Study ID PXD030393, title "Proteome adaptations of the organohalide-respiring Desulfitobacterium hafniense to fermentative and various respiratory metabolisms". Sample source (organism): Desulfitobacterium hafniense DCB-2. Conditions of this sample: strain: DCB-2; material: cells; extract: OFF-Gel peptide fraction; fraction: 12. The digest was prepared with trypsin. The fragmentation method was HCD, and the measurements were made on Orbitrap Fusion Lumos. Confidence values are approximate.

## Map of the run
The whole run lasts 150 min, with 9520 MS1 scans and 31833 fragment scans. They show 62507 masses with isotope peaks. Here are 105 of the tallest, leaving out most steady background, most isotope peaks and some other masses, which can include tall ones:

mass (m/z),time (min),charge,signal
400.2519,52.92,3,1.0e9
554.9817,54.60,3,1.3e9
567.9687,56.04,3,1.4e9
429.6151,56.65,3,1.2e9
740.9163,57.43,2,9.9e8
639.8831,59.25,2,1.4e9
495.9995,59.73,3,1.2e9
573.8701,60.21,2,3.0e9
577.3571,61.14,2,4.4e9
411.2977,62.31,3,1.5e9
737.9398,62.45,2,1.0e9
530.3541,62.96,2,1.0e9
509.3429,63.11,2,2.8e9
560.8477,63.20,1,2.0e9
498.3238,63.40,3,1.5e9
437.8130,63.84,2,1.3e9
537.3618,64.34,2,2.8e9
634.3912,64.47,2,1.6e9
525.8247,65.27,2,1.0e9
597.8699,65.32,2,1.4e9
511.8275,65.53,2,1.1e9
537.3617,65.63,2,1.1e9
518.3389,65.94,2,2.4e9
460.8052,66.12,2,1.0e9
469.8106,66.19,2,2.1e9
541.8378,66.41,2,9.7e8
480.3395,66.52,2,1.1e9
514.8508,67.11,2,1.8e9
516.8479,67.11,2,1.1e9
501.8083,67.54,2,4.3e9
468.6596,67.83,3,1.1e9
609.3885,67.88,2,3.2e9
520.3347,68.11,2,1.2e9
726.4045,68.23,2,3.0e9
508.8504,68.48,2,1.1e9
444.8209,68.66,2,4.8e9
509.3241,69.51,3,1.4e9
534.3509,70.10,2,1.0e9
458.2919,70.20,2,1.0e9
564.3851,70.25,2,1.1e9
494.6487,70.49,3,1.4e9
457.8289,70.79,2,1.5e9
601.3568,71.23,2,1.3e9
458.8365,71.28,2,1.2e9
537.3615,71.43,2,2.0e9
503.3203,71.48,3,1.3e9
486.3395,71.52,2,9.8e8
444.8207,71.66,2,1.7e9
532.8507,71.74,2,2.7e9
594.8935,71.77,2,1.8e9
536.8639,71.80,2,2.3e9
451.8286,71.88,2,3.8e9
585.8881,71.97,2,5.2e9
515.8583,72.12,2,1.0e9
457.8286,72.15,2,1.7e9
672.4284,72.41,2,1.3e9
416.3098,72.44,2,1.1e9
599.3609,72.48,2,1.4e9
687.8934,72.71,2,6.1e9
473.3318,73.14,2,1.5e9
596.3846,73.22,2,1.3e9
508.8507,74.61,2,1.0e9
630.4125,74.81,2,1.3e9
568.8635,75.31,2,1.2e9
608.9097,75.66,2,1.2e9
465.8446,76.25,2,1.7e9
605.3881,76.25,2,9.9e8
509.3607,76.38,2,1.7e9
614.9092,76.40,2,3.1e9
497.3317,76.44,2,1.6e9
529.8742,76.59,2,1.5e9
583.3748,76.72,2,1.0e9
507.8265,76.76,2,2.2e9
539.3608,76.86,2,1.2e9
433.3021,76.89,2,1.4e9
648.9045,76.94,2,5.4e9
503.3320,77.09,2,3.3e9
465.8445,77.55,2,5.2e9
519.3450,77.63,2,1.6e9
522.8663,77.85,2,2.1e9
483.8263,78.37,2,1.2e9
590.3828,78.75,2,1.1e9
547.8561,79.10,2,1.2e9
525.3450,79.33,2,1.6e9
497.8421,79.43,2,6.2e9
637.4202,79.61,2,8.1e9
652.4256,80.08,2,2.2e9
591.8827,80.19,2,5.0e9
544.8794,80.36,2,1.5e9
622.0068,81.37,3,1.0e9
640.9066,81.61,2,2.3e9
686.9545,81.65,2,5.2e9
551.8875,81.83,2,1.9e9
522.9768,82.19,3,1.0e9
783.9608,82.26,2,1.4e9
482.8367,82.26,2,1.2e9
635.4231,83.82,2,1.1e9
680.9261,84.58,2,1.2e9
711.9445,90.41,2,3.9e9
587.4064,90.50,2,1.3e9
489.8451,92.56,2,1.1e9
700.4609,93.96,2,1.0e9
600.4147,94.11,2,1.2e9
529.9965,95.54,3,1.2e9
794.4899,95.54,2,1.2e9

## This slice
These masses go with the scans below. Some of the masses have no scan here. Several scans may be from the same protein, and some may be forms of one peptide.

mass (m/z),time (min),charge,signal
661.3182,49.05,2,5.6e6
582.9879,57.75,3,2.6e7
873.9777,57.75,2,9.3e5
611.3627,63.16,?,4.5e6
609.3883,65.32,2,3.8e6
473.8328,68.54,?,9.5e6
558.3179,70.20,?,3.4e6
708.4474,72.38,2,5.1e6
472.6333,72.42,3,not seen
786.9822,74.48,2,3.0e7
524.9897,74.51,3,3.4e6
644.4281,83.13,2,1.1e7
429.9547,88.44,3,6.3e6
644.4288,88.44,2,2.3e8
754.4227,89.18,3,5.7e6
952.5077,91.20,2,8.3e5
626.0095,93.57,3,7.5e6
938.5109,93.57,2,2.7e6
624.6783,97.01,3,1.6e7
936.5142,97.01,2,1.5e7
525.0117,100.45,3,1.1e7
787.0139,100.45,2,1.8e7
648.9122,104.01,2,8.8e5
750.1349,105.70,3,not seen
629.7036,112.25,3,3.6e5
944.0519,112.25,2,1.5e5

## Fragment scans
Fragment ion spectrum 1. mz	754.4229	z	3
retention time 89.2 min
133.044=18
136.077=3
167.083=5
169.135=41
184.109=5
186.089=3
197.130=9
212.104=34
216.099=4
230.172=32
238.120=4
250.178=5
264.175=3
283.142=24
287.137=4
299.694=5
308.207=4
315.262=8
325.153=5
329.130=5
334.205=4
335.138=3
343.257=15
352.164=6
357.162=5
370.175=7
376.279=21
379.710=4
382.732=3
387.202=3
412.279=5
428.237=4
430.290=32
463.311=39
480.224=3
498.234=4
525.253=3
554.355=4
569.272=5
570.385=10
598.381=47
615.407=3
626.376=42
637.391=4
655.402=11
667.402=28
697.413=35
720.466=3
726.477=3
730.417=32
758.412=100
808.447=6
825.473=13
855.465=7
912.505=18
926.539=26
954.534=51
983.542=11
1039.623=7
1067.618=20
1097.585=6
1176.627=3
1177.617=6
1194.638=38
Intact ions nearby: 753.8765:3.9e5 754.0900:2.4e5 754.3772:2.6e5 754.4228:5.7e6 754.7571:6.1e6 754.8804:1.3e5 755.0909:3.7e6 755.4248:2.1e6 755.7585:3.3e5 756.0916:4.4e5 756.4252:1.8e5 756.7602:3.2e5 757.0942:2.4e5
Matched peaks: y1 +K(tmt) = 376.279; y2 +S = 463.311; y3 +Y = 626.376; y4 +A = 697.413; y5 +Q = 825.473; y6 +S = 912.505; y7 +A = 983.542; y8 +N = 1097.585; y9 +P = 1194.638; b1 +(tmt)-I = 343.257; b2 +S = 430.290; b4 +PA = 598.381; b5 +C(cam) = 758.412; b6 +P = 855.465; b7 +V = 954.534; b8 +I = 1067.618; y5-NH3 = 808.447; y9-H2O = 1176.627; y9-NH3 = 1177.617; b2-H2O = 412.279; a1 = 315.262; a4 = 570.385; a5 = 730.417; a7 = 926.539; a8 = 1039.623; internal PV-CO = 169.135; internal PN-CO = 184.109; internal NA = 186.089; internal PV = 197.130; internal PN = 212.104; internal SQ = 216.099; internal PNA = 283.142; internal ASQ = 287.137; internal PAC(cam) = 329.130; internal C(cam)PV = 357.162; internal PNAS = 370.175; internal PNASQ = 498.234; internal PAC(cam)PV = 525.253; internal PNASQA = 569.272; immonium C(cam) = 133.044; immonium Y = 136.077; whole tag = 230.172
Best hit: (tmt)-ISPAC(cam)PVIPNASQAYSK(tmt)
Probability correct: 99%
Source protein: Radical SAM domain protein (Dhaf_4178, B8FTU4)

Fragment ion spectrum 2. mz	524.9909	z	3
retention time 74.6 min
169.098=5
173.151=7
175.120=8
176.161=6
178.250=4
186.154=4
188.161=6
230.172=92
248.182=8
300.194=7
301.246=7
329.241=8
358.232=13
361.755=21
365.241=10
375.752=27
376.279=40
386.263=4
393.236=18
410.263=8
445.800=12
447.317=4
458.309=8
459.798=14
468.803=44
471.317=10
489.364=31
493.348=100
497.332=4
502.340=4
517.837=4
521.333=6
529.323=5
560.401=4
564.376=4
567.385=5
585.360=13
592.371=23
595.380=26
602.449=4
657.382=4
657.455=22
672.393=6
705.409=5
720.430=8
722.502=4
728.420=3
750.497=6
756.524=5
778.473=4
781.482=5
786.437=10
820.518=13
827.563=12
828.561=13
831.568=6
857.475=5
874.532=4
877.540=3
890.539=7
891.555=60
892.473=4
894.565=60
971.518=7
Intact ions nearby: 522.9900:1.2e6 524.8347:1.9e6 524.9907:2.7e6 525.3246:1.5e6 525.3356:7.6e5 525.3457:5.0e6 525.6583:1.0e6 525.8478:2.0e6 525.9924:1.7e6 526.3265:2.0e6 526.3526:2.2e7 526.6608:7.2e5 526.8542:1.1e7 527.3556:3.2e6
Matched peaks: y1 +K(tmt) = 376.279; y2 +I = 489.364; y3 +I = 602.449; b1 +(tmt)-Q = 358.232; b2 +L = 471.317; b3 +N = 585.360; b4 +S = 672.393; b5 +N = 786.437; b6 +A = 857.475; b7 +N = 971.518; whole tag = 230.172
Best hit: (tmt)-QLNSNANIIK(tmt)
Probability correct: 99%
Source protein: Radical SAM domain protein (Dhaf_4178, B8FTU4)

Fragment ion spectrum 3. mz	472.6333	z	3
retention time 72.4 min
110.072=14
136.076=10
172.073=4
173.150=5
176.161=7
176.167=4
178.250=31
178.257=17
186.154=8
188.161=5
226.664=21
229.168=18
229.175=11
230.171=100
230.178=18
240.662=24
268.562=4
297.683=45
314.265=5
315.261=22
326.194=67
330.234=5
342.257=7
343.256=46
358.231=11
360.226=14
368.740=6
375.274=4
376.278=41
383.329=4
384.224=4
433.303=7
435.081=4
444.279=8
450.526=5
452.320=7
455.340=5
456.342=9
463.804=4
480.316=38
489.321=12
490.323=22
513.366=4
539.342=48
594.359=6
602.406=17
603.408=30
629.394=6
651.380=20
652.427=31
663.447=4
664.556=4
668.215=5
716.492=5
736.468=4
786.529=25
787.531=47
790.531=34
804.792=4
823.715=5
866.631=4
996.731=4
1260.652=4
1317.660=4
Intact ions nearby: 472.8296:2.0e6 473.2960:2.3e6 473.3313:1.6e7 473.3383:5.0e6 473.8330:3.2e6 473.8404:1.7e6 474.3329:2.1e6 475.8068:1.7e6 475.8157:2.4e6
Matched peaks: y1 +K(tmt) = 376.278; y2 +Y = 539.342; y3 +L = 652.427; b1 +(tmt)-L = 343.256; b2 +H = 480.316; b2(2+) = 240.662; b3 +N = 594.359; b3(2+) = 297.683; b4 +G = 651.380; b4(2+) = 326.194; a1 = 315.261; a2 = 452.320; internal NG = 172.073; immonium H = 110.072; immonium Y = 136.076; whole tag = 230.171
Best hit: (tmt)-LHNGILYK(tmt)
Probability correct: 99%
Source protein: Radical SAM domain protein (Dhaf_4178, B8FTU4)

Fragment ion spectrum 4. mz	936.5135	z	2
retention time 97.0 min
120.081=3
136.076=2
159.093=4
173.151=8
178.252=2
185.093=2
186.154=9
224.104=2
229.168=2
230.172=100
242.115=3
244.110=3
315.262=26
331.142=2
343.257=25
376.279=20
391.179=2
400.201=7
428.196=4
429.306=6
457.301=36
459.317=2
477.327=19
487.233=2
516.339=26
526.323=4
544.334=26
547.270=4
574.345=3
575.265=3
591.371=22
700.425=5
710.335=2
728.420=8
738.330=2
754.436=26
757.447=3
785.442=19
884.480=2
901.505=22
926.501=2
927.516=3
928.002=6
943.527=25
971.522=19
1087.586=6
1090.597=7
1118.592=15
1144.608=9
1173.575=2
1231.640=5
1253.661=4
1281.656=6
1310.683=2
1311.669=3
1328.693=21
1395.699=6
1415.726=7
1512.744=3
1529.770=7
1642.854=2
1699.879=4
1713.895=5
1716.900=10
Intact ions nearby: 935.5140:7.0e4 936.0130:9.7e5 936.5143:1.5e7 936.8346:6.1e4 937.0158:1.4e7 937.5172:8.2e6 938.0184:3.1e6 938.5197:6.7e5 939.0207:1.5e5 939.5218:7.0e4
Matched peaks: y1 +K(tmt) = 376.279; y2 +T = 477.327; y3 +N = 591.371; y4 +Y = 754.436; y5 +F = 901.505; y6 +W = 1087.586; y7 +G = 1144.608; y8 +S = 1231.640; y9 +P = 1328.693; y10 +S = 1415.726; y11 +N = 1529.770; b1 +(tmt)-I = 343.257; b2 +N = 457.301; b3 +S = 544.334; b5 +PS = 728.420; b6 +G = 785.442; b7 +W = 971.522; b8 +F = 1118.592; b9 +Y = 1281.656; b10 +N = 1395.699; y2-H2O = 459.317; y3-NH3 = 574.345; y5-NH3 = 884.480; y9-H2O = 1310.683; y9-NH3 = 1311.669; y11-NH3 = 1512.744; b3-H2O = 526.323; a1 = 315.262; a2 = 429.306; a3 = 516.339; a5 = 700.425; a6 = 757.447; a7 = 943.527; a8 = 1090.597; a9 = 1253.661; precursor-H2O(2+) = 927.516; precursor-NH3(2+) = 928.002; internal SP = 185.093; internal PSG-H2O = 224.104; internal PSG = 242.115; internal GW = 244.110; internal SGW = 331.142; internal GWF = 391.179; internal PSGW = 428.196; internal PSGWF = 575.265; internal PSGWFY = 738.330; immonium F = 120.081; immonium Y = 136.076; immonium W = 159.093; whole tag = 230.172
Best hit: (tmt)-INSPSGWFYNTK(tmt)
Probability correct: 99%
Source protein: Sulfite reductase, dissimilatory-type alpha subunit (Dhaf_0252, B8G0Q1)

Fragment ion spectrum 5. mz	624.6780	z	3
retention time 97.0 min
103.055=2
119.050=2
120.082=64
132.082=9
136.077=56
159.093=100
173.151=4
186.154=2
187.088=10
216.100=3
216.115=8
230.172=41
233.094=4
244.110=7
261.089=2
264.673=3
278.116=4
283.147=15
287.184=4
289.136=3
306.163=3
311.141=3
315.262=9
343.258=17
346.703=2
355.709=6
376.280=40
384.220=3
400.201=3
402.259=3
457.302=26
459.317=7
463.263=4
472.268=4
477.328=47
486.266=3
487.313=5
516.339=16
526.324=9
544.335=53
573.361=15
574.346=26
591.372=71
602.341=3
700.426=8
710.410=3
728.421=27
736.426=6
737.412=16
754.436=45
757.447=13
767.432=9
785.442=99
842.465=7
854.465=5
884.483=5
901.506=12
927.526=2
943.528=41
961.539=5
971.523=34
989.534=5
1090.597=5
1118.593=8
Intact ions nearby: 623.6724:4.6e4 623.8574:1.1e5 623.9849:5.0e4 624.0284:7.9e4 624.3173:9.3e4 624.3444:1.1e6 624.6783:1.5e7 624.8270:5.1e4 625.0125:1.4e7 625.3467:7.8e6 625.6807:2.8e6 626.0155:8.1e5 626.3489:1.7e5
The same neutral mass as scan 4, in a different charge state and at about the same time. Shared peaks include that scan's b6, b7, b8, y1, y2, y3, y4 and y5.
Matched peaks: y1 +K(tmt) = 376.280; y2 +T = 477.328; y3 +N = 591.372; y4 +Y = 754.436; y5 +F = 901.506; b1 +(tmt)-I = 343.258; b2 +N = 457.302; b3 +S = 544.335; b5 +PS = 728.421; b6 +G = 785.442; b7 +W = 971.523; b8 +F = 1118.593; y2-H2O = 459.317; y3-H2O = 573.361; y3-NH3 = 574.346; y3-H2O(2+) = 287.184; y4-H2O = 736.426; y4-NH3 = 737.412; y5-NH3 = 884.483; b3-H2O = 526.324; b5-H2O = 710.410; b6-H2O = 767.432; a1 = 315.262; a3 = 516.339; a5 = 700.426; a6 = 757.447; a7 = 943.528; a8 = 1090.597; internal NT = 216.100; internal GW-CO = 216.115; internal GW = 244.110; internal YN = 278.116; internal FY-CO = 283.147; internal FY = 311.141; immonium F = 120.082; immonium Y = 136.077; immonium W = 159.093; whole tag = 230.172
Best hit: (tmt)-INSPSGWFYNTK(tmt)
Probability correct: 99%
Source protein: Sulfite reductase, dissimilatory-type alpha subunit (Dhaf_0252, B8G0Q1)

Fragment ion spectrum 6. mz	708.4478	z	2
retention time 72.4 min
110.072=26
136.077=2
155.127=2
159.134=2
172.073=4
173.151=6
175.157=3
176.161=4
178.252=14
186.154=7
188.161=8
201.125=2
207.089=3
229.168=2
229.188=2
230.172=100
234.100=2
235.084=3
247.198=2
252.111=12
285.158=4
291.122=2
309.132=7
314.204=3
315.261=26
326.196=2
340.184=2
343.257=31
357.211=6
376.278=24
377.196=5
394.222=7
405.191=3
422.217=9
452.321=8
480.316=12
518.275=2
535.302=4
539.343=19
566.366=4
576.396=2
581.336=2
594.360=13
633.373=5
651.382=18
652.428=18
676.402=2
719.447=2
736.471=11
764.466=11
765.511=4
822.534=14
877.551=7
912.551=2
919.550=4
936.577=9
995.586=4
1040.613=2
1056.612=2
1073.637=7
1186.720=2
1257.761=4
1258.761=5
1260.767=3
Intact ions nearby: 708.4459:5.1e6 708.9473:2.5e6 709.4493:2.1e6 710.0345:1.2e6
Same neutral mass as scan 3, in a different charge state and at about the same time. The peaks in common include scan 3's b1, b2, b3, b4, b4(2+), y1, y2 and y3.
Matched peaks: y1 +K(tmt) = 376.278; y2 +Y = 539.343; y3 +L = 652.428; y4 +I = 765.511; y5 +G = 822.534; y6 +N = 936.577; y7 +H = 1073.637; b1 +(tmt)-L = 343.257; b2 +H = 480.316; b3 +N = 594.360; b4 +G = 651.382; b4(2+) = 326.196; b5 +I = 764.466; b6 +L = 877.551; b7 +Y = 1040.613; y6-NH3 = 919.550; y7-NH3 = 1056.612; b4-H2O = 633.373; a1 = 315.261; a2 = 452.321; a3 = 566.366; a5 = 736.471; internal NG = 172.073; internal HN = 252.111; internal NGI = 285.158; internal HNG = 309.132; internal HNGI = 422.217; immonium H = 110.072; immonium Y = 136.077; whole tag = 230.172
Best hit: (tmt)-LHNGILYK(tmt)
Probability correct: 99%
Source protein: Radical SAM domain protein (Dhaf_4178, B8FTU4)

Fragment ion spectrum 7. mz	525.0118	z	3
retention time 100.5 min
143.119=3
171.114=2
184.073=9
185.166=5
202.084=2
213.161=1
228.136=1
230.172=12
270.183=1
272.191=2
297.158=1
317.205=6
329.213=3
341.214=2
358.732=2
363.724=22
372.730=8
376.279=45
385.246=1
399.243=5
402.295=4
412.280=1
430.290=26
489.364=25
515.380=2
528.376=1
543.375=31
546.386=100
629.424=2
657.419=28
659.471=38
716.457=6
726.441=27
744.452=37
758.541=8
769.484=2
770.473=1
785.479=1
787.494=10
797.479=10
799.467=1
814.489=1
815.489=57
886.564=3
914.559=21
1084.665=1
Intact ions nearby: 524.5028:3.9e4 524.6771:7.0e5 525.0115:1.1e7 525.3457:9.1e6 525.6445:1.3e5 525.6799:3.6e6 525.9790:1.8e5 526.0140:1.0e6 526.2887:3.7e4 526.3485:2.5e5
Matched peaks: y1 +K(tmt) = 376.279; y2 +I = 489.364; y3 +G = 546.386; y4 +I = 659.471; y5 +V = 758.541; b1 +(tmt)-S = 317.205; b2 +I = 430.290; b3 +I = 543.375; b4 +N = 657.419; b5 +S = 744.452; b6 +A = 815.489; b7 +V = 914.559; b9 +IG = 1084.665; y3-H2O = 528.376; b2-H2O = 412.280; b5-H2O = 726.441; b6-H2O = 797.479; a2 = 402.295; a3 = 515.380; a4 = 629.424; a5 = 716.457; a6 = 787.494; a7 = 886.564; internal AV-CO = 143.119; internal AV = 171.114; internal NS-H2O = 184.073; internal VI-CO = 185.166; internal NS = 202.084; internal VI = 213.161; internal IN = 228.136; internal VIG = 270.183; whole tag = 230.172
Best hit: (tmt)-SIINSAVIGIK(tmt)
Probability correct: 99%
Source protein: Radical SAM domain protein (Dhaf_4178, B8FTU4)

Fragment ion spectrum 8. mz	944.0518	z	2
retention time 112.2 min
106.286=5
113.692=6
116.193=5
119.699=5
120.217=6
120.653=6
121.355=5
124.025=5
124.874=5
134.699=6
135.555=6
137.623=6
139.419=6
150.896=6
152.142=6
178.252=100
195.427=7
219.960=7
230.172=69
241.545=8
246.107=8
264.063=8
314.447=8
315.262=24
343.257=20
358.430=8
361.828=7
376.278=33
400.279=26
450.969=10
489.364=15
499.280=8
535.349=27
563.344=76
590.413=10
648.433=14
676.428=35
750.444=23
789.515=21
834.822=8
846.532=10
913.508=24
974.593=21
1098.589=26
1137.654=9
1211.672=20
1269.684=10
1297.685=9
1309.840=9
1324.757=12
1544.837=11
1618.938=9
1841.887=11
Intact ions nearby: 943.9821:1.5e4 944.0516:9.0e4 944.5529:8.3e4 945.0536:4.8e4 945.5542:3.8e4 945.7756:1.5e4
Matched peaks: y1 +K(tmt) = 376.278; y2 +L = 489.364; y3 +T = 590.413; y4 +C(cam) = 750.444; y5 +Y = 913.508; y7 +GQ = 1098.589; y8 +L = 1211.672; y9 +I = 1324.757; y11 +GY = 1544.837; b1 +(tmt)-L = 343.257; b2 +G = 400.279; b3 +Y = 563.344; b4 +I = 676.428; b5 +L = 789.515; b6 +G = 846.532; b7 +Q = 974.593; b8 +Y = 1137.654; b9 +C(cam) = 1297.685; a1 = 315.262; a3 = 535.349; a4 = 648.433; whole tag = 230.172
Best hit: (tmt)-LGYILGQYC(cam)TLK(tmt)
Probability correct: 99%
Source protein: Radical SAM domain protein (Dhaf_4178, B8FTU4)

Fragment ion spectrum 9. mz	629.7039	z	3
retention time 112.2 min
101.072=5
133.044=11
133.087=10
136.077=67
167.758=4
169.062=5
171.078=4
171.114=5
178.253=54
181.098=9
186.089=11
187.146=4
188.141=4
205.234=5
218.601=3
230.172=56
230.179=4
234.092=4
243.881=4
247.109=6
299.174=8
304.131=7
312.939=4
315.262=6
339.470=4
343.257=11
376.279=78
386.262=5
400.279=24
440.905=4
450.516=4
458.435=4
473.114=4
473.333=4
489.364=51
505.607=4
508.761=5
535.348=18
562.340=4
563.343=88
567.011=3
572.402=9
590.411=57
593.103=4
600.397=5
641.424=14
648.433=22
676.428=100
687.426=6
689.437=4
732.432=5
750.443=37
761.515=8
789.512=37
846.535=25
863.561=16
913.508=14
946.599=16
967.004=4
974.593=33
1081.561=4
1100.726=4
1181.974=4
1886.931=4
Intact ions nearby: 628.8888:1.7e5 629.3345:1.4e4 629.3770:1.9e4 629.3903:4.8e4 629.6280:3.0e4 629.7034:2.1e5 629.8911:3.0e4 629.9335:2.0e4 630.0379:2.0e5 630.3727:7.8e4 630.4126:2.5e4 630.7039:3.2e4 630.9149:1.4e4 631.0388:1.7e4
The same neutral mass as scan 8, at another charge and at about the same time. Recurring here: scan 8's b5, b6, b7, y1, y2, y3, y4 and y5.
Matched peaks: y1 +K(tmt) = 376.279; y2 +L = 489.364; y3 +T = 590.411; y4 +C(cam) = 750.443; y5 +Y = 913.508; b1 +(tmt)-L = 343.257; b2 +G = 400.279; b3 +Y = 563.343; b4 +I = 676.428; b5 +L = 789.512; b6 +G = 846.535; b7 +Q = 974.593; y3-H2O = 572.402; y4-H2O = 732.432; y7-NH3 = 1081.561; a1 = 315.262; a3 = 535.348; a4 = 648.433; a5 = 761.515; a7 = 946.599; internal LG = 171.114; internal GQ = 186.089; internal LGQ = 299.174; immonium Q = 101.072; immonium C(cam) = 133.044; immonium Y = 136.077; whole tag = 230.172
Best hit: (tmt)-LGYILGQYC(cam)TLK(tmt)
Probability correct: 99%
Source protein: Radical SAM domain protein (Dhaf_4178, B8FTU4)

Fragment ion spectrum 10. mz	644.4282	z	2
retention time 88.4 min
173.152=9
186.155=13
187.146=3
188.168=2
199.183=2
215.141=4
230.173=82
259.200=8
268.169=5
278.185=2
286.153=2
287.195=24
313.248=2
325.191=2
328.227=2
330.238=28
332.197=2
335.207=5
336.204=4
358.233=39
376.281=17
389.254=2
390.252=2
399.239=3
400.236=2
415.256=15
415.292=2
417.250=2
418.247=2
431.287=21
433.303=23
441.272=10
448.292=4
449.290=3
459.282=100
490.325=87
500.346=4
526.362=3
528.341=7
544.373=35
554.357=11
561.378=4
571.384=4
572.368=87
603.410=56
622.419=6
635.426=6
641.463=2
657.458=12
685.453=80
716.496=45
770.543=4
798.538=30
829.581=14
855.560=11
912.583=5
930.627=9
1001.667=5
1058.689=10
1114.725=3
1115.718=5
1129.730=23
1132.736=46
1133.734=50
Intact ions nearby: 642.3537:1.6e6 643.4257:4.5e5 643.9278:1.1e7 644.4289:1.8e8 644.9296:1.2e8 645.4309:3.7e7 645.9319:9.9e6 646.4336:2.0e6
Matched peaks: y1 +K(tmt) = 376.281; y2 +G = 433.303; y3 +G = 490.325; y4 +L = 603.410; y5 +L = 716.496; y6 +I = 829.581; y6(2+) = 415.292; y7 +T = 930.627; y8 +A = 1001.667; b1 +(tmt)-G = 287.195; b2 +A = 358.233; b3 +T = 459.282; b4 +I = 572.368; b5 +L = 685.453; b6 +L = 798.538; b7 +G = 855.560; b8 +G = 912.583; b3-H2O = 441.272; b4-H2O = 554.357; a1 = 259.200; a2 = 330.238; a3 = 431.287; a4 = 544.373; a5 = 657.458; a6 = 770.543; precursor-H2O(2+) = 635.426; internal TI-CO = 187.146; internal TI = 215.141; internal TIL = 328.227; whole tag = 230.173
Best hit: (tmt)-GATILLGGK(tmt)
Probability correct: 99%
Source protein: Sulfite reductase, dissimilatory-type alpha subunit (Dhaf_0252, B8G0Q1)

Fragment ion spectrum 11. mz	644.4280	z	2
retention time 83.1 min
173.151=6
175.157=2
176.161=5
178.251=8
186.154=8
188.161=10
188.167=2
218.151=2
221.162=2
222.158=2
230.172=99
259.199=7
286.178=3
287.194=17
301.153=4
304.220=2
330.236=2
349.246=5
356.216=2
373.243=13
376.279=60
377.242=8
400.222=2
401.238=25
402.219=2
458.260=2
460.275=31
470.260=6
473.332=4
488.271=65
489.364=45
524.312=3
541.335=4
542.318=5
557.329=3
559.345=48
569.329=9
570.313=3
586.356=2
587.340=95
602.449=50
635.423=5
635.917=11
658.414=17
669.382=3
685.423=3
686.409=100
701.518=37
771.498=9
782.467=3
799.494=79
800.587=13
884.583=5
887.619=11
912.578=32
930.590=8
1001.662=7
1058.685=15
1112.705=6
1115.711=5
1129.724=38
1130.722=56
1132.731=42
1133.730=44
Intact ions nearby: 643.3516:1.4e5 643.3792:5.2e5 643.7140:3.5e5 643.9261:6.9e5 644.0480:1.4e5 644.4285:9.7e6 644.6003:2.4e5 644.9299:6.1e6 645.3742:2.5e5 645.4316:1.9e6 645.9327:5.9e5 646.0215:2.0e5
Matched peaks: y1 +K(tmt) = 376.279; y2 +L = 489.364; y3 +L = 602.449; y4 +V = 701.518; y5 +V = 800.587; y6 +S = 887.619; y7 +N = 1001.662; b1 +(tmt)-G = 287.194; b2 +N = 401.238; b3 +S = 488.271; b4 +V = 587.340; b5 +V = 686.409; b6 +L = 799.494; b7 +L = 912.578; b3-H2O = 470.260; b4-H2O = 569.329; b4-NH3 = 570.313; b5-NH3 = 669.382; b6-NH3 = 782.467; a1 = 259.199; a2 = 373.243; a3 = 460.275; a4 = 559.345; a5 = 658.414; a6 = 771.498; a7 = 884.583; precursor-H2O(2+) = 635.423; precursor-NH3(2+) = 635.917; internal SVV = 286.178; internal NSV = 301.153; internal NSVV = 400.222; whole tag = 230.172
Best hit: (tmt)-GNSVVLLK(tmt)
Probability correct: 99%
Source protein: Putative anti-sigma regulatory factor, serine/threonine protein kinase (Dhaf_4432, B8FVN5)

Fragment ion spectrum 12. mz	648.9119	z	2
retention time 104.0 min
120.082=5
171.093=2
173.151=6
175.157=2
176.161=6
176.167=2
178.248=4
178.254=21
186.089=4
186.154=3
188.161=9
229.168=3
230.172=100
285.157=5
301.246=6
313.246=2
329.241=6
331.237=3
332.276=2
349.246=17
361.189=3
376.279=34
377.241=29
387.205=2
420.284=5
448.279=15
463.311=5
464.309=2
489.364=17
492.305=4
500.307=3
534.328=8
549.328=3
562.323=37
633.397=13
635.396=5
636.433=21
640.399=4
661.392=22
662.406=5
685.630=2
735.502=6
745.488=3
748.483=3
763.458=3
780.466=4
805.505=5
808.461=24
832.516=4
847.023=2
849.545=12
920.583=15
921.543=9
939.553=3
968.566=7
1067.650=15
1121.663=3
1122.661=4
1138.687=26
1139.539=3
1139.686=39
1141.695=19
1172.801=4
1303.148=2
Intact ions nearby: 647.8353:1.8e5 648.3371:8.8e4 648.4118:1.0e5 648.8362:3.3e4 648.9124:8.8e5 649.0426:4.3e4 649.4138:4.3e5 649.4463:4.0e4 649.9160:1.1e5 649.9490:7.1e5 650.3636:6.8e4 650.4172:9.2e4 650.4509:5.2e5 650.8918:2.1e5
Matched peaks: y1 +K(tmt) = 376.279; y2 +L = 489.364; y3 +F = 636.433; y4 +V = 735.502; y5 +N = 849.545; y6 +A = 920.583; b1 +(tmt)-F = 377.241; b2 +A = 448.279; b3 +N = 562.323; b4 +V = 661.392; b5 +F = 808.461; b6 +L = 921.543; y5-NH3 = 832.516; a1 = 349.246; a2 = 420.284; a3 = 534.328; a4 = 633.397; a5 = 780.466; precursor-NH3(2+) = 640.399; internal AN = 186.089; internal ANV = 285.157; internal NVF = 361.189; immonium F = 120.082; whole tag = 230.172
Best hit: (tmt)-FANVFLK(tmt)
Probability correct: 99%
Source protein: ABC transporter EcsB (Dhaf_2497, B8FUB1)
Probably mixed in: (tmt)-VYGLTASK(tmt), charge 2, m/z 648.90; its peaks: y2 = 463.311; b2 = 492.305; b3 = 549.328; y4 = 635.396; y5 = 748.483; b5 = 763.458; y6 = 805.505; y7 = 968.566

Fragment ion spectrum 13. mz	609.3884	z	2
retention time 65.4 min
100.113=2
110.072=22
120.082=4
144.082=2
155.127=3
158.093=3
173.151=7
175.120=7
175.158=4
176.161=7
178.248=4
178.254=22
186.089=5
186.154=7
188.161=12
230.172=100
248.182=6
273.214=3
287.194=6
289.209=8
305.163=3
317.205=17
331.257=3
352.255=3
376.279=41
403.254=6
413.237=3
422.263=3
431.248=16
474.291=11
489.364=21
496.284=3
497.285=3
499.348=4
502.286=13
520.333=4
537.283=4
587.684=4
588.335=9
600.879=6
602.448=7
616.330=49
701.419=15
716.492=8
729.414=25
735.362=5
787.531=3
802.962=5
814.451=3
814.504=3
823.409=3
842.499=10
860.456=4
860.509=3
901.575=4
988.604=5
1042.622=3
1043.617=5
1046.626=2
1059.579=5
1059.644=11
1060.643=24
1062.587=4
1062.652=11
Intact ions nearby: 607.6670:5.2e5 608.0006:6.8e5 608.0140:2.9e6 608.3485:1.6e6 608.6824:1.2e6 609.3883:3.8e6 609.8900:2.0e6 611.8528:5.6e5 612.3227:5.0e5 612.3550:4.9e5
Compared with scan 2, the neutral mass is about 355.19 Da lighter. The peaks in common include scan 2's y1, y2 and y3. Moved by the same mass: scan 2's b4 to 317.205 (b1 here), b5 to 431.248 (b2 here), b6 to 502.286 (b3 here), b7 to 616.330 (b4 here).
Matched peaks: y1 +K(tmt) = 376.279; y2 +I = 489.364; y3 +I = 602.448; y4 +N = 716.492; y5 +A = 787.531; y6 +N = 901.575; b1 +(tmt)-S = 317.205; b2 +N = 431.248; b3 +A = 502.286; b4 +N = 616.330; b5 +I = 729.414; b6 +I = 842.499; b2-H2O = 413.237; a1 = 289.209; a2 = 403.254; a3 = 474.291; a4 = 588.335; a5 = 701.419; a6 = 814.504; precursor-NH3(2+) = 600.879; whole tag = 230.172
Best hit: (tmt)-SNANIIK(tmt)
Probability correct: 99%
Source protein: Radical SAM domain protein (Dhaf_4178, B8FTU4)

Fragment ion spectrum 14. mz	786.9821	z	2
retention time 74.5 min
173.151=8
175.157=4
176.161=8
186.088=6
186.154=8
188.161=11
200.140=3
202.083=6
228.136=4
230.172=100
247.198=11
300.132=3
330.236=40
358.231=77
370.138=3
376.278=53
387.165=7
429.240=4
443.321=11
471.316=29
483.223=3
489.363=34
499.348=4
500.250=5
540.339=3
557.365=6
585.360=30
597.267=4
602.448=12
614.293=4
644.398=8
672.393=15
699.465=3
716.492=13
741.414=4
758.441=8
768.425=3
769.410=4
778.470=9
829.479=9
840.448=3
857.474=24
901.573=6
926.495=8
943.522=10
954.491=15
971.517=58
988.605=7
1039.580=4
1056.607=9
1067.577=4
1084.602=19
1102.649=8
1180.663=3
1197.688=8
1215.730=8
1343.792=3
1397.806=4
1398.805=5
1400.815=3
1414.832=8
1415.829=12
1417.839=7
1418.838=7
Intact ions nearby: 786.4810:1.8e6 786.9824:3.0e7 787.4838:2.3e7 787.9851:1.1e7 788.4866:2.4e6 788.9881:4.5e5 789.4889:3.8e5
Same neutral mass as scan 2, in a different charge state and at about the same time. The peaks in common include that scan's b2, b3, b4, b6, b7, y1, y2 and y3.
Matched peaks: y1 +K(tmt) = 376.278; y2 +I = 489.363; y3 +I = 602.448; y4 +N = 716.492; y6 +NA = 901.573; y7 +S = 988.605; y8 +N = 1102.649; y9 +L = 1215.730; b1 +(tmt)-Q = 358.231; b2 +L = 471.316; b3 +N = 585.360; b4 +S = 672.393; b6 +NA = 857.474; b7 +N = 971.517; b8 +I = 1084.602; b9 +I = 1197.688; y4-NH3 = 699.465; b5-H2O = 768.425; b5-NH3 = 769.410; b6-NH3 = 840.448; b7-NH3 = 954.491; b8-NH3 = 1067.577; b9-NH3 = 1180.663; a1 = 330.236; a2 = 443.321; a3 = 557.365; a4 = 644.398; a6 = 829.479; a7 = 943.522; a8 = 1056.607; precursor-NH3(2+) = 778.470; internal NA = 186.088; internal LN-CO = 200.140; internal NS = 202.083; internal LN = 228.136; internal NAN = 300.132; internal NSNA = 387.165; whole tag = 230.172
Best hit: (tmt)-QLNSNANIIK(tmt)
Probability correct: 99%
Source protein: Radical SAM domain protein (Dhaf_4178, B8FTU4)

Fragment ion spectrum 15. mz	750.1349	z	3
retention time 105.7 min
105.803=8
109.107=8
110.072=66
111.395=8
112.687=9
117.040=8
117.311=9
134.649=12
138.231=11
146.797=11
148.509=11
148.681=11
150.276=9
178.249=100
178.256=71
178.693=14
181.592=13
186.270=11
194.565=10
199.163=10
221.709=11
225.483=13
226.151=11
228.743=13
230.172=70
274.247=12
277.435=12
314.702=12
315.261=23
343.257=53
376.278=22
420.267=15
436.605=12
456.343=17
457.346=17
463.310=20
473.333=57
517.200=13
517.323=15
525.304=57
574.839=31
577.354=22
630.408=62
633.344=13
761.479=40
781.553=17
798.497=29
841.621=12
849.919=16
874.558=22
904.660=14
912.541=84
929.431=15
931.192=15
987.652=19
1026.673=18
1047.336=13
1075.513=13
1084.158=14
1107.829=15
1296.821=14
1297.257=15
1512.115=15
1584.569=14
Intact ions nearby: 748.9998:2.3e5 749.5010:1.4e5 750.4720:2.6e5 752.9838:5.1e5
Matched peaks: y1 +K(tmt) = 376.278; y2 +S = 463.310; y3 +N = 577.354; y5 +AI = 761.479; y6 +I = 874.558; y7 +I = 987.652; b1 +(tmt)-L = 343.257; b3 +SS = 517.323; b4 +L = 630.408; b6 +PA = 798.497; b7 +N = 912.541; b8(2+) +H = 525.304; b9(2+) +V = 574.839; a1 = 315.261; immonium H = 110.072; whole tag = 230.172
Best hit: (tmt)-LSSLPANHVIIIAINSK(tmt)
Probability correct: 99%
Source protein: Radical SAM domain protein (Dhaf_4178, B8FTU4)

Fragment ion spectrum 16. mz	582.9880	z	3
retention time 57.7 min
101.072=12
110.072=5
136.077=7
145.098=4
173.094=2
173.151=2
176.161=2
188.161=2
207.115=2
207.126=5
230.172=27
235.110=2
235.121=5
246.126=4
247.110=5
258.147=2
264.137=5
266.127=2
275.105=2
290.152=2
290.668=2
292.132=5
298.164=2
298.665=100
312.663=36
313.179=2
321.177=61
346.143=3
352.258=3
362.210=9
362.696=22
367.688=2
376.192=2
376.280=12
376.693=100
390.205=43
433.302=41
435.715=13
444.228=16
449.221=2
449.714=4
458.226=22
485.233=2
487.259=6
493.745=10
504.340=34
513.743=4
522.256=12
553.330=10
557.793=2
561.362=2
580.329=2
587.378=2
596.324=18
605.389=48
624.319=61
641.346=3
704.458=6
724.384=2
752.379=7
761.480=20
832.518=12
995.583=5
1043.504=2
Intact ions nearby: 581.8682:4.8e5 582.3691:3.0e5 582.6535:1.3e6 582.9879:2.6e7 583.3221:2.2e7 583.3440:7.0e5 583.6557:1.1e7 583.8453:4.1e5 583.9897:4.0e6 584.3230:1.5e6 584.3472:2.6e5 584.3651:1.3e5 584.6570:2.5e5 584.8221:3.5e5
Matched peaks: y1 +K(tmt) = 376.280; y2 +G = 433.302; y3 +A = 504.340; y4 +T = 605.389; y5 +V = 704.458; y6 +G = 761.480; y7 +A = 832.518; y8 +Y = 995.583; b1 +(tmt)-C(cam) = 390.205; b2 +P = 487.259; b3 +H = 624.319; b3(2+) = 312.663; b4 +Q = 752.379; b4(2+) = 376.693; b5(2+) +Y = 458.226; b6(2+) +A = 493.745; b7 +G = 1043.504; b7(2+) = 522.256; y4-H2O = 587.378; b4-H2O(2+) = 367.688; b5-H2O(2+) = 449.221; b5-NH3(2+) = 449.714; b6-NH3(2+) = 485.233; b7-NH3(2+) = 513.743; a1 = 362.210; a3 = 596.324; a4 = 724.384; internal TA-CO = 145.098; internal TA = 173.094; internal YA-CO = 207.115; internal PH-CO = 207.126; internal YA = 235.110; internal PH = 235.121; internal GVT = 258.147; internal QY-CO = 264.137; internal HQ = 266.127; internal QY = 292.132; immonium Q = 101.072; immonium H = 110.072; immonium Y = 136.077; whole tag = 230.172
Best hit: (tmt)-C(cam)PHQYAGVTAGK(tmt)
Probability correct: 99%
Source protein: Radical SAM domain protein (Dhaf_4178, B8FTU4)

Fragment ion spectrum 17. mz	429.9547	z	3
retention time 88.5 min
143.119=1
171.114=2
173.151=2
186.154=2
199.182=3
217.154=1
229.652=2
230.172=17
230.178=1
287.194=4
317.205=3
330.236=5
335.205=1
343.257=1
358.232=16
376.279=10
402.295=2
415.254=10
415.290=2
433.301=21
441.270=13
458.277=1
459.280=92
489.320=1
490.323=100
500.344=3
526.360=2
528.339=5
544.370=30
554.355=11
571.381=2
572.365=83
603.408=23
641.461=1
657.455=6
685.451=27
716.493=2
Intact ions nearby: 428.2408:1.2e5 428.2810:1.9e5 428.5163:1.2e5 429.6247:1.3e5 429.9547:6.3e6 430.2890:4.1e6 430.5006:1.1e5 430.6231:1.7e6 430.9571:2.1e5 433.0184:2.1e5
The same neutral mass as scan 10, in a different charge state and at about the same time. The peaks in common include that scan's b4, b5, y1, y2, y3, y4, y5 and y6(2+).
Matched peaks: y1 +K(tmt) = 376.279; y2 +G = 433.301; y2(2+) = 217.154; y3 +G = 490.323; y4 +L = 603.408; y5 +L = 716.493; y6(2+) +I = 415.290; b1 +(tmt)-G = 287.194; b2 +A = 358.232; b3 +T = 459.280; b4 +I = 572.365; b5 +L = 685.451; b3-H2O = 441.270; b4-H2O = 554.355; a2 = 330.236; a4 = 544.370; a5 = 657.455; internal LG-CO = 143.119; internal LG = 171.114; whole tag = 230.172
Best hit: (tmt)-GATILLGGK(tmt)
Probability correct: 99%
Source protein: Sulfite reductase, dissimilatory-type alpha subunit (Dhaf_0252, B8G0Q1)

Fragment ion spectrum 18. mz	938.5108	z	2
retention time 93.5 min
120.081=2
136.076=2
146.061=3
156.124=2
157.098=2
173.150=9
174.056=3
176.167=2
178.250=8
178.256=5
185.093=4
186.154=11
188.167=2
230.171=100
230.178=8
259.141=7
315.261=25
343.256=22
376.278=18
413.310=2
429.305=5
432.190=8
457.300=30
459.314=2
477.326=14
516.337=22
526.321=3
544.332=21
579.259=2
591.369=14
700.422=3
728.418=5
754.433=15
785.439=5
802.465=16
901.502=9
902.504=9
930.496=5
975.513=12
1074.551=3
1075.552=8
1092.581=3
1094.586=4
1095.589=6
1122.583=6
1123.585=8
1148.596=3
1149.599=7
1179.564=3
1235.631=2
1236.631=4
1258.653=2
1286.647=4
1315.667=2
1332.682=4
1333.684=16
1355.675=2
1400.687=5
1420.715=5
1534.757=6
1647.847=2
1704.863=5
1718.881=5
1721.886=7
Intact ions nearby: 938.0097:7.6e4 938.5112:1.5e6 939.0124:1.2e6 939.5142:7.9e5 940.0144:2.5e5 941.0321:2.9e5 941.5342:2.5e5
Against scan 4, this peptide measures about 3.99 Da heavier. Shared peaks include scan 4's b3, b5, b6, y1, y2, y3, y4 and y5. Shifted by that mass: that scan's b7 to 975.513, b8 to 1122.583, y7 to 1148.596, y8 to 1235.631, y9 to 1332.682.
Matched peaks: y1 +K(tmt) = 376.278; y2 +T = 477.326; y3 +N = 591.369; y4 +Y = 754.433; y5 +F = 901.502; y7 +GW(kyn) = 1148.596; y8 +S = 1235.631; y9 +P = 1332.682; b1 +(tmt)-I = 343.256; b2 +N = 457.300; b3 +S = 544.332; b5 +PS = 728.418; b6 +G = 785.439; b7 +W(kyn) = 975.513; b8 +F = 1122.583; y2-H2O = 459.314; y6-NH3 = 1074.551; y9-NH3 = 1315.667; b3-H2O = 526.321; a1 = 315.261; a2 = 429.305; a3 = 516.337; a5 = 700.422; a8 = 1094.586; internal SP-CO = 157.098; internal SP = 185.093; internal PSGW(kyn) = 432.190; internal PSGW(kyn)F = 579.259; immonium F = 120.081; immonium Y = 136.076; whole tag = 230.171; y5 M+1 = 902.504; b8 M+1 = 1123.585
Best hit: (tmt)-INSPSGW(kyn)FYNTK(tmt)
Probability correct: 90%
Source protein: Sulfite reductase, dissimilatory-type alpha subunit (Dhaf_0252, B8G0Q1)

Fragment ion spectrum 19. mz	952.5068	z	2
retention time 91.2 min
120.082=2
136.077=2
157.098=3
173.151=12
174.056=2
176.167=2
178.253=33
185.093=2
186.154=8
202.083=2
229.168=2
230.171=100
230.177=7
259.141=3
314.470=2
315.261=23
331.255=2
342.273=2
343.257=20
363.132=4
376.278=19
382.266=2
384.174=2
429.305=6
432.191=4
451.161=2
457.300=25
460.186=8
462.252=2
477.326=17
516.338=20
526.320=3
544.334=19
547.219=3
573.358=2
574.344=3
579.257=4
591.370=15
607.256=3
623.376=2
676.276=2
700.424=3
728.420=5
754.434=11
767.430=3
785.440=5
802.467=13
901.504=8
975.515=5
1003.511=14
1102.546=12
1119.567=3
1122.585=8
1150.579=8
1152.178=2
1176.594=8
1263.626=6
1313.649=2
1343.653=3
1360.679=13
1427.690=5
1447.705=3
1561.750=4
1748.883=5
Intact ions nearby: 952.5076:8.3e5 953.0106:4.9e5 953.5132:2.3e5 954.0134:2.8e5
Against scan 4, the neutral mass is about 31.99 Da heavier. Recurring here: scan 4's b3, b5, b6, y1, y2, y3, y4 and y5. Moved by the same mass: scan 4's b7 to 1003.511, b8 to 1150.579, b9 to 1313.649, b10 to 1427.690, y6 to 1119.567.
Matched peaks: y1 +K(tmt) = 376.278; y2 +T = 477.326; y3 +N = 591.370; y4 +Y = 754.434; y5 +F = 901.504; y6 +W(diox) = 1119.567; y7 +G = 1176.594; y8 +S = 1263.626; y9 +P = 1360.679; y10 +S = 1447.705; y11 +N = 1561.750; b1 +(tmt)-I = 343.257; b2 +N = 457.300; b3 +S = 544.334; b5 +PS = 728.420; b6 +G = 785.440; b7 +W(diox) = 1003.511; b8 +F = 1150.579; b9 +Y = 1313.649; b10 +N = 1427.690; y3-H2O = 573.358; y3-NH3 = 574.344; y6-NH3 = 1102.546; y9-NH3 = 1343.653; b3-H2O = 526.320; b4-H2O = 623.376; b6-H2O = 767.430; a1 = 315.261; a2 = 429.305; a3 = 516.338; a5 = 700.424; a7 = 975.515; a8 = 1122.585; internal SP-CO = 157.098; internal SP = 185.093; internal NS = 202.083; internal SGW(diox) = 363.132; internal PSGW(diox) = 460.186; internal PSGW(diox)F = 607.256; immonium F = 120.082; immonium Y = 136.077; whole tag = 230.171
Best hit: (tmt)-INSPSGW(diox)FYNTK(tmt)
Probability correct: 90%
Source protein: Sulfite reductase, dissimilatory-type alpha subunit (Dhaf_0252, B8G0Q1)

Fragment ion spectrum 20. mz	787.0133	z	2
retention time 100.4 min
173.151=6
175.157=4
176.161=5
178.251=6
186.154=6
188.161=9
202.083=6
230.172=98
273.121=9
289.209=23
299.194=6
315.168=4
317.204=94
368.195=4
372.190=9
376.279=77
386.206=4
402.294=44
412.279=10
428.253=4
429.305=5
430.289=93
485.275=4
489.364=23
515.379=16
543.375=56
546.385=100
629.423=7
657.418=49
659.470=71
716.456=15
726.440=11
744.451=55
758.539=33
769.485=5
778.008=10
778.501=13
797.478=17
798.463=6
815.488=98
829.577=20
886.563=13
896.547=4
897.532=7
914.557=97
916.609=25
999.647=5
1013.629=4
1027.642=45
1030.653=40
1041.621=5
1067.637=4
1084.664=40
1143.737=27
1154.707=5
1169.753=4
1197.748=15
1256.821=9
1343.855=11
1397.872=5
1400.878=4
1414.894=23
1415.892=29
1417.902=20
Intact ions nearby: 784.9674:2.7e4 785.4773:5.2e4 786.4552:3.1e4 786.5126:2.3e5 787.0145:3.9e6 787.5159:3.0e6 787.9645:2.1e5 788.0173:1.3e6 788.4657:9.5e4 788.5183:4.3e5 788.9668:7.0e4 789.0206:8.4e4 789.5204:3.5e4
The same neutral mass as scan 7, in a different charge state and at about the same time. Recurring here: scan 7's b6, b7, b9, y1, y2, y3, y4 and y5.
Matched peaks: y1 +K(tmt) = 376.279; y2 +I = 489.364; y3 +G = 546.385; y4 +I = 659.470; y5 +V = 758.539; y6 +A = 829.577; y7 +S = 916.609; y8 +N = 1030.653; y9 +I = 1143.737; y10 +I = 1256.821; b1 +(tmt)-S = 317.204; b2 +I = 430.289; b3 +I = 543.375; b4 +N = 657.418; b5 +S = 744.451; b6 +A = 815.488; b7 +V = 914.557; b8 +I = 1027.642; b9 +G = 1084.664; b10 +I = 1197.748; y8-NH3 = 1013.629; b2-H2O = 412.279; b5-H2O = 726.440; b6-H2O = 797.478; b6-NH3 = 798.463; b7-H2O = 896.547; b7-NH3 = 897.532; b9-NH3 = 1067.637; a1 = 289.209; a2 = 402.294; a3 = 515.379; a4 = 629.423; a5 = 716.456; a7 = 886.563; a8 = 999.647; a10 = 1169.753; precursor-H2O(2+) = 778.008; precursor-NH3(2+) = 778.501; internal NS = 202.083; internal NSA = 273.121; internal INS = 315.168; internal NSAV = 372.190; internal INSA = 386.206; internal IINS = 428.253; whole tag = 230.172
Best hit: (tmt)-SIINSAVIGIK(tmt)
Probability correct: 99%
Source protein: Radical SAM domain protein (Dhaf_4178, B8FTU4)

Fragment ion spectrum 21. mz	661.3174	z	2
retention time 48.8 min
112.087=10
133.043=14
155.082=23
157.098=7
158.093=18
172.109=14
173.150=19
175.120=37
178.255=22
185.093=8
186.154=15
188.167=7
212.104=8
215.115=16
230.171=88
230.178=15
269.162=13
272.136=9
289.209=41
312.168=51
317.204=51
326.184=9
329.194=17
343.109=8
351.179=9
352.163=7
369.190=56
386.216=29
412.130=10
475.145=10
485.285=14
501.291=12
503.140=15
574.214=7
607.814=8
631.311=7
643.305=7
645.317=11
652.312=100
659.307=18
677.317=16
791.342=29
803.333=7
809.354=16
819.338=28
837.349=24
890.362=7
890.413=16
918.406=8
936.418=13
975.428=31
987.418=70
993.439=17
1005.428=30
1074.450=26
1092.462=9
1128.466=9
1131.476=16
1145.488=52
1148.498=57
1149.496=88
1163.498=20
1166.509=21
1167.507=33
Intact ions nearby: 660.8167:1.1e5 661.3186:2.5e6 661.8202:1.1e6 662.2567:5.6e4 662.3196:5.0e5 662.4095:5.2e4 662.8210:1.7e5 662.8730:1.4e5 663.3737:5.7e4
Matched peaks: y1 +R = 175.120; y3 +PG = 329.194; y4 +G = 386.216; y5 +V = 485.285; y6 +C(cam) = 645.317; y9 +P(ox)SC(cam) = 1005.428; b1 +(tmt)-S = 317.204; b4 +P(ox)SC(cam) = 677.317; b5 +C(cam) = 837.349; b6 +V = 936.418; b7 +G = 993.439; y1-NH3 = 158.093; y2-NH3 = 215.115; y3-NH3 = 312.168; y4-NH3 = 369.190; y9-H2O = 987.418; b4-H2O = 659.307; b5-H2O = 819.338; b6-H2O = 918.406; b7-H2O = 975.428; a1 = 289.209; a5 = 809.354; precursor-H2O(2+) = 652.312; internal GP = 155.082; internal VG = 157.098; internal GPG = 212.104; immonium R-NH3 = 112.087; immonium C(cam) = 133.043; whole tag = 230.171
Best hit: (tmt)-SP(ox)SC(cam)C(cam)VGPGR
Probability correct: 70%
Could also be: another sequence or form, 30%
Source protein: Sulfite reductase, dissimilatory-type alpha subunit (Dhaf_0252, B8G0Q1), if the peptide is right

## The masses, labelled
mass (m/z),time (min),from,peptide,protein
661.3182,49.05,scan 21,(tmt)-SP(ox)SC(cam)C(cam)VGPGR (uncertain),"Sulfite reductase, dissimilatory-type alpha subunit (B8G0Q1), if the peptide is right"
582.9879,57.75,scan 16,(tmt)-C(cam)PHQYAGVTAGK(tmt),Radical SAM domain protein (B8FTU4)
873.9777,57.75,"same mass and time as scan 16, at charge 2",(tmt)-C(cam)PHQYAGVTAGK(tmt),Radical SAM domain protein (B8FTU4)
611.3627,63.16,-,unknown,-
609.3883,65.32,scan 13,(tmt)-SNANIIK(tmt),Radical SAM domain protein (B8FTU4)
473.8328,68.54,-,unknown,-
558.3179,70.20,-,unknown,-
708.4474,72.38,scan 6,(tmt)-LHNGILYK(tmt),Radical SAM domain protein (B8FTU4)
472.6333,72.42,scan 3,(tmt)-LHNGILYK(tmt),Radical SAM domain protein (B8FTU4)
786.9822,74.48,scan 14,(tmt)-QLNSNANIIK(tmt),Radical SAM domain protein (B8FTU4)
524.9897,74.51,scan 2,(tmt)-QLNSNANIIK(tmt),Radical SAM domain protein (B8FTU4)
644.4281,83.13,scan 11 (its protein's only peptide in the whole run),(tmt)-GNSVVLLK(tmt),"Putative anti-sigma regulatory factor, serine/threonine protein kinase (B8FVN5) (rests on one peptide)"
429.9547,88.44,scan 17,(tmt)-GATILLGGK(tmt),"Sulfite reductase, dissimilatory-type alpha subunit (B8G0Q1)"
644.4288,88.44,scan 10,(tmt)-GATILLGGK(tmt),"Sulfite reductase, dissimilatory-type alpha subunit (B8G0Q1)"
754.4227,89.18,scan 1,(tmt)-ISPAC(cam)PVIPNASQAYSK(tmt),Radical SAM domain protein (B8FTU4)
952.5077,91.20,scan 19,(tmt)-INSPSGW(diox)FYNTK(tmt),"Sulfite reductase, dissimilatory-type alpha subunit (B8G0Q1)"
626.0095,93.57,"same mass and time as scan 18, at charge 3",(tmt)-INSPSGW(kyn)FYNTK(tmt),"Sulfite reductase, dissimilatory-type alpha subunit (B8G0Q1)"
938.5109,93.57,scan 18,(tmt)-INSPSGW(kyn)FYNTK(tmt),"Sulfite reductase, dissimilatory-type alpha subunit (B8G0Q1)"
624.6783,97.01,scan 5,(tmt)-INSPSGWFYNTK(tmt),"Sulfite reductase, dissimilatory-type alpha subunit (B8G0Q1)"
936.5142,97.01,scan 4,(tmt)-INSPSGWFYNTK(tmt),"Sulfite reductase, dissimilatory-type alpha subunit (B8G0Q1)"
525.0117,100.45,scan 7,(tmt)-SIINSAVIGIK(tmt),Radical SAM domain protein (B8FTU4)
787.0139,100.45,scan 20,(tmt)-SIINSAVIGIK(tmt),Radical SAM domain protein (B8FTU4)
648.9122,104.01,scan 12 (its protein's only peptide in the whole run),(tmt)-FANVFLK(tmt),ABC transporter EcsB (B8FUB1) (rests on one peptide)
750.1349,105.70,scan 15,(tmt)-LSSLPANHVIIIAINSK(tmt),Radical SAM domain protein (B8FTU4)
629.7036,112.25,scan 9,(tmt)-LGYILGQYC(cam)TLK(tmt),Radical SAM domain protein (B8FTU4)
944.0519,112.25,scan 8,(tmt)-LGYILGQYC(cam)TLK(tmt),Radical SAM domain protein (B8FTU4)

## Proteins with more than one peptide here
- Scans 1, 2, 3, 6, 7, 8, 9, 13, 14, 15, 16 and 20: 8 peptides of Radical SAM domain protein (Dhaf_4178, B8FTU4). These scans cover residues 86-123, 172-188, 193-204 and 367-386 of its 440 residues.
- Scans 4, 5, 10, 17, 18 and 19: 2 peptides of Sulfite reductase, dissimilatory-type alpha subunit (Dhaf_0252, B8G0Q1). These scans cover residues 89-100 and 297-305 of its 397 residues. Scan 21 may belong here too.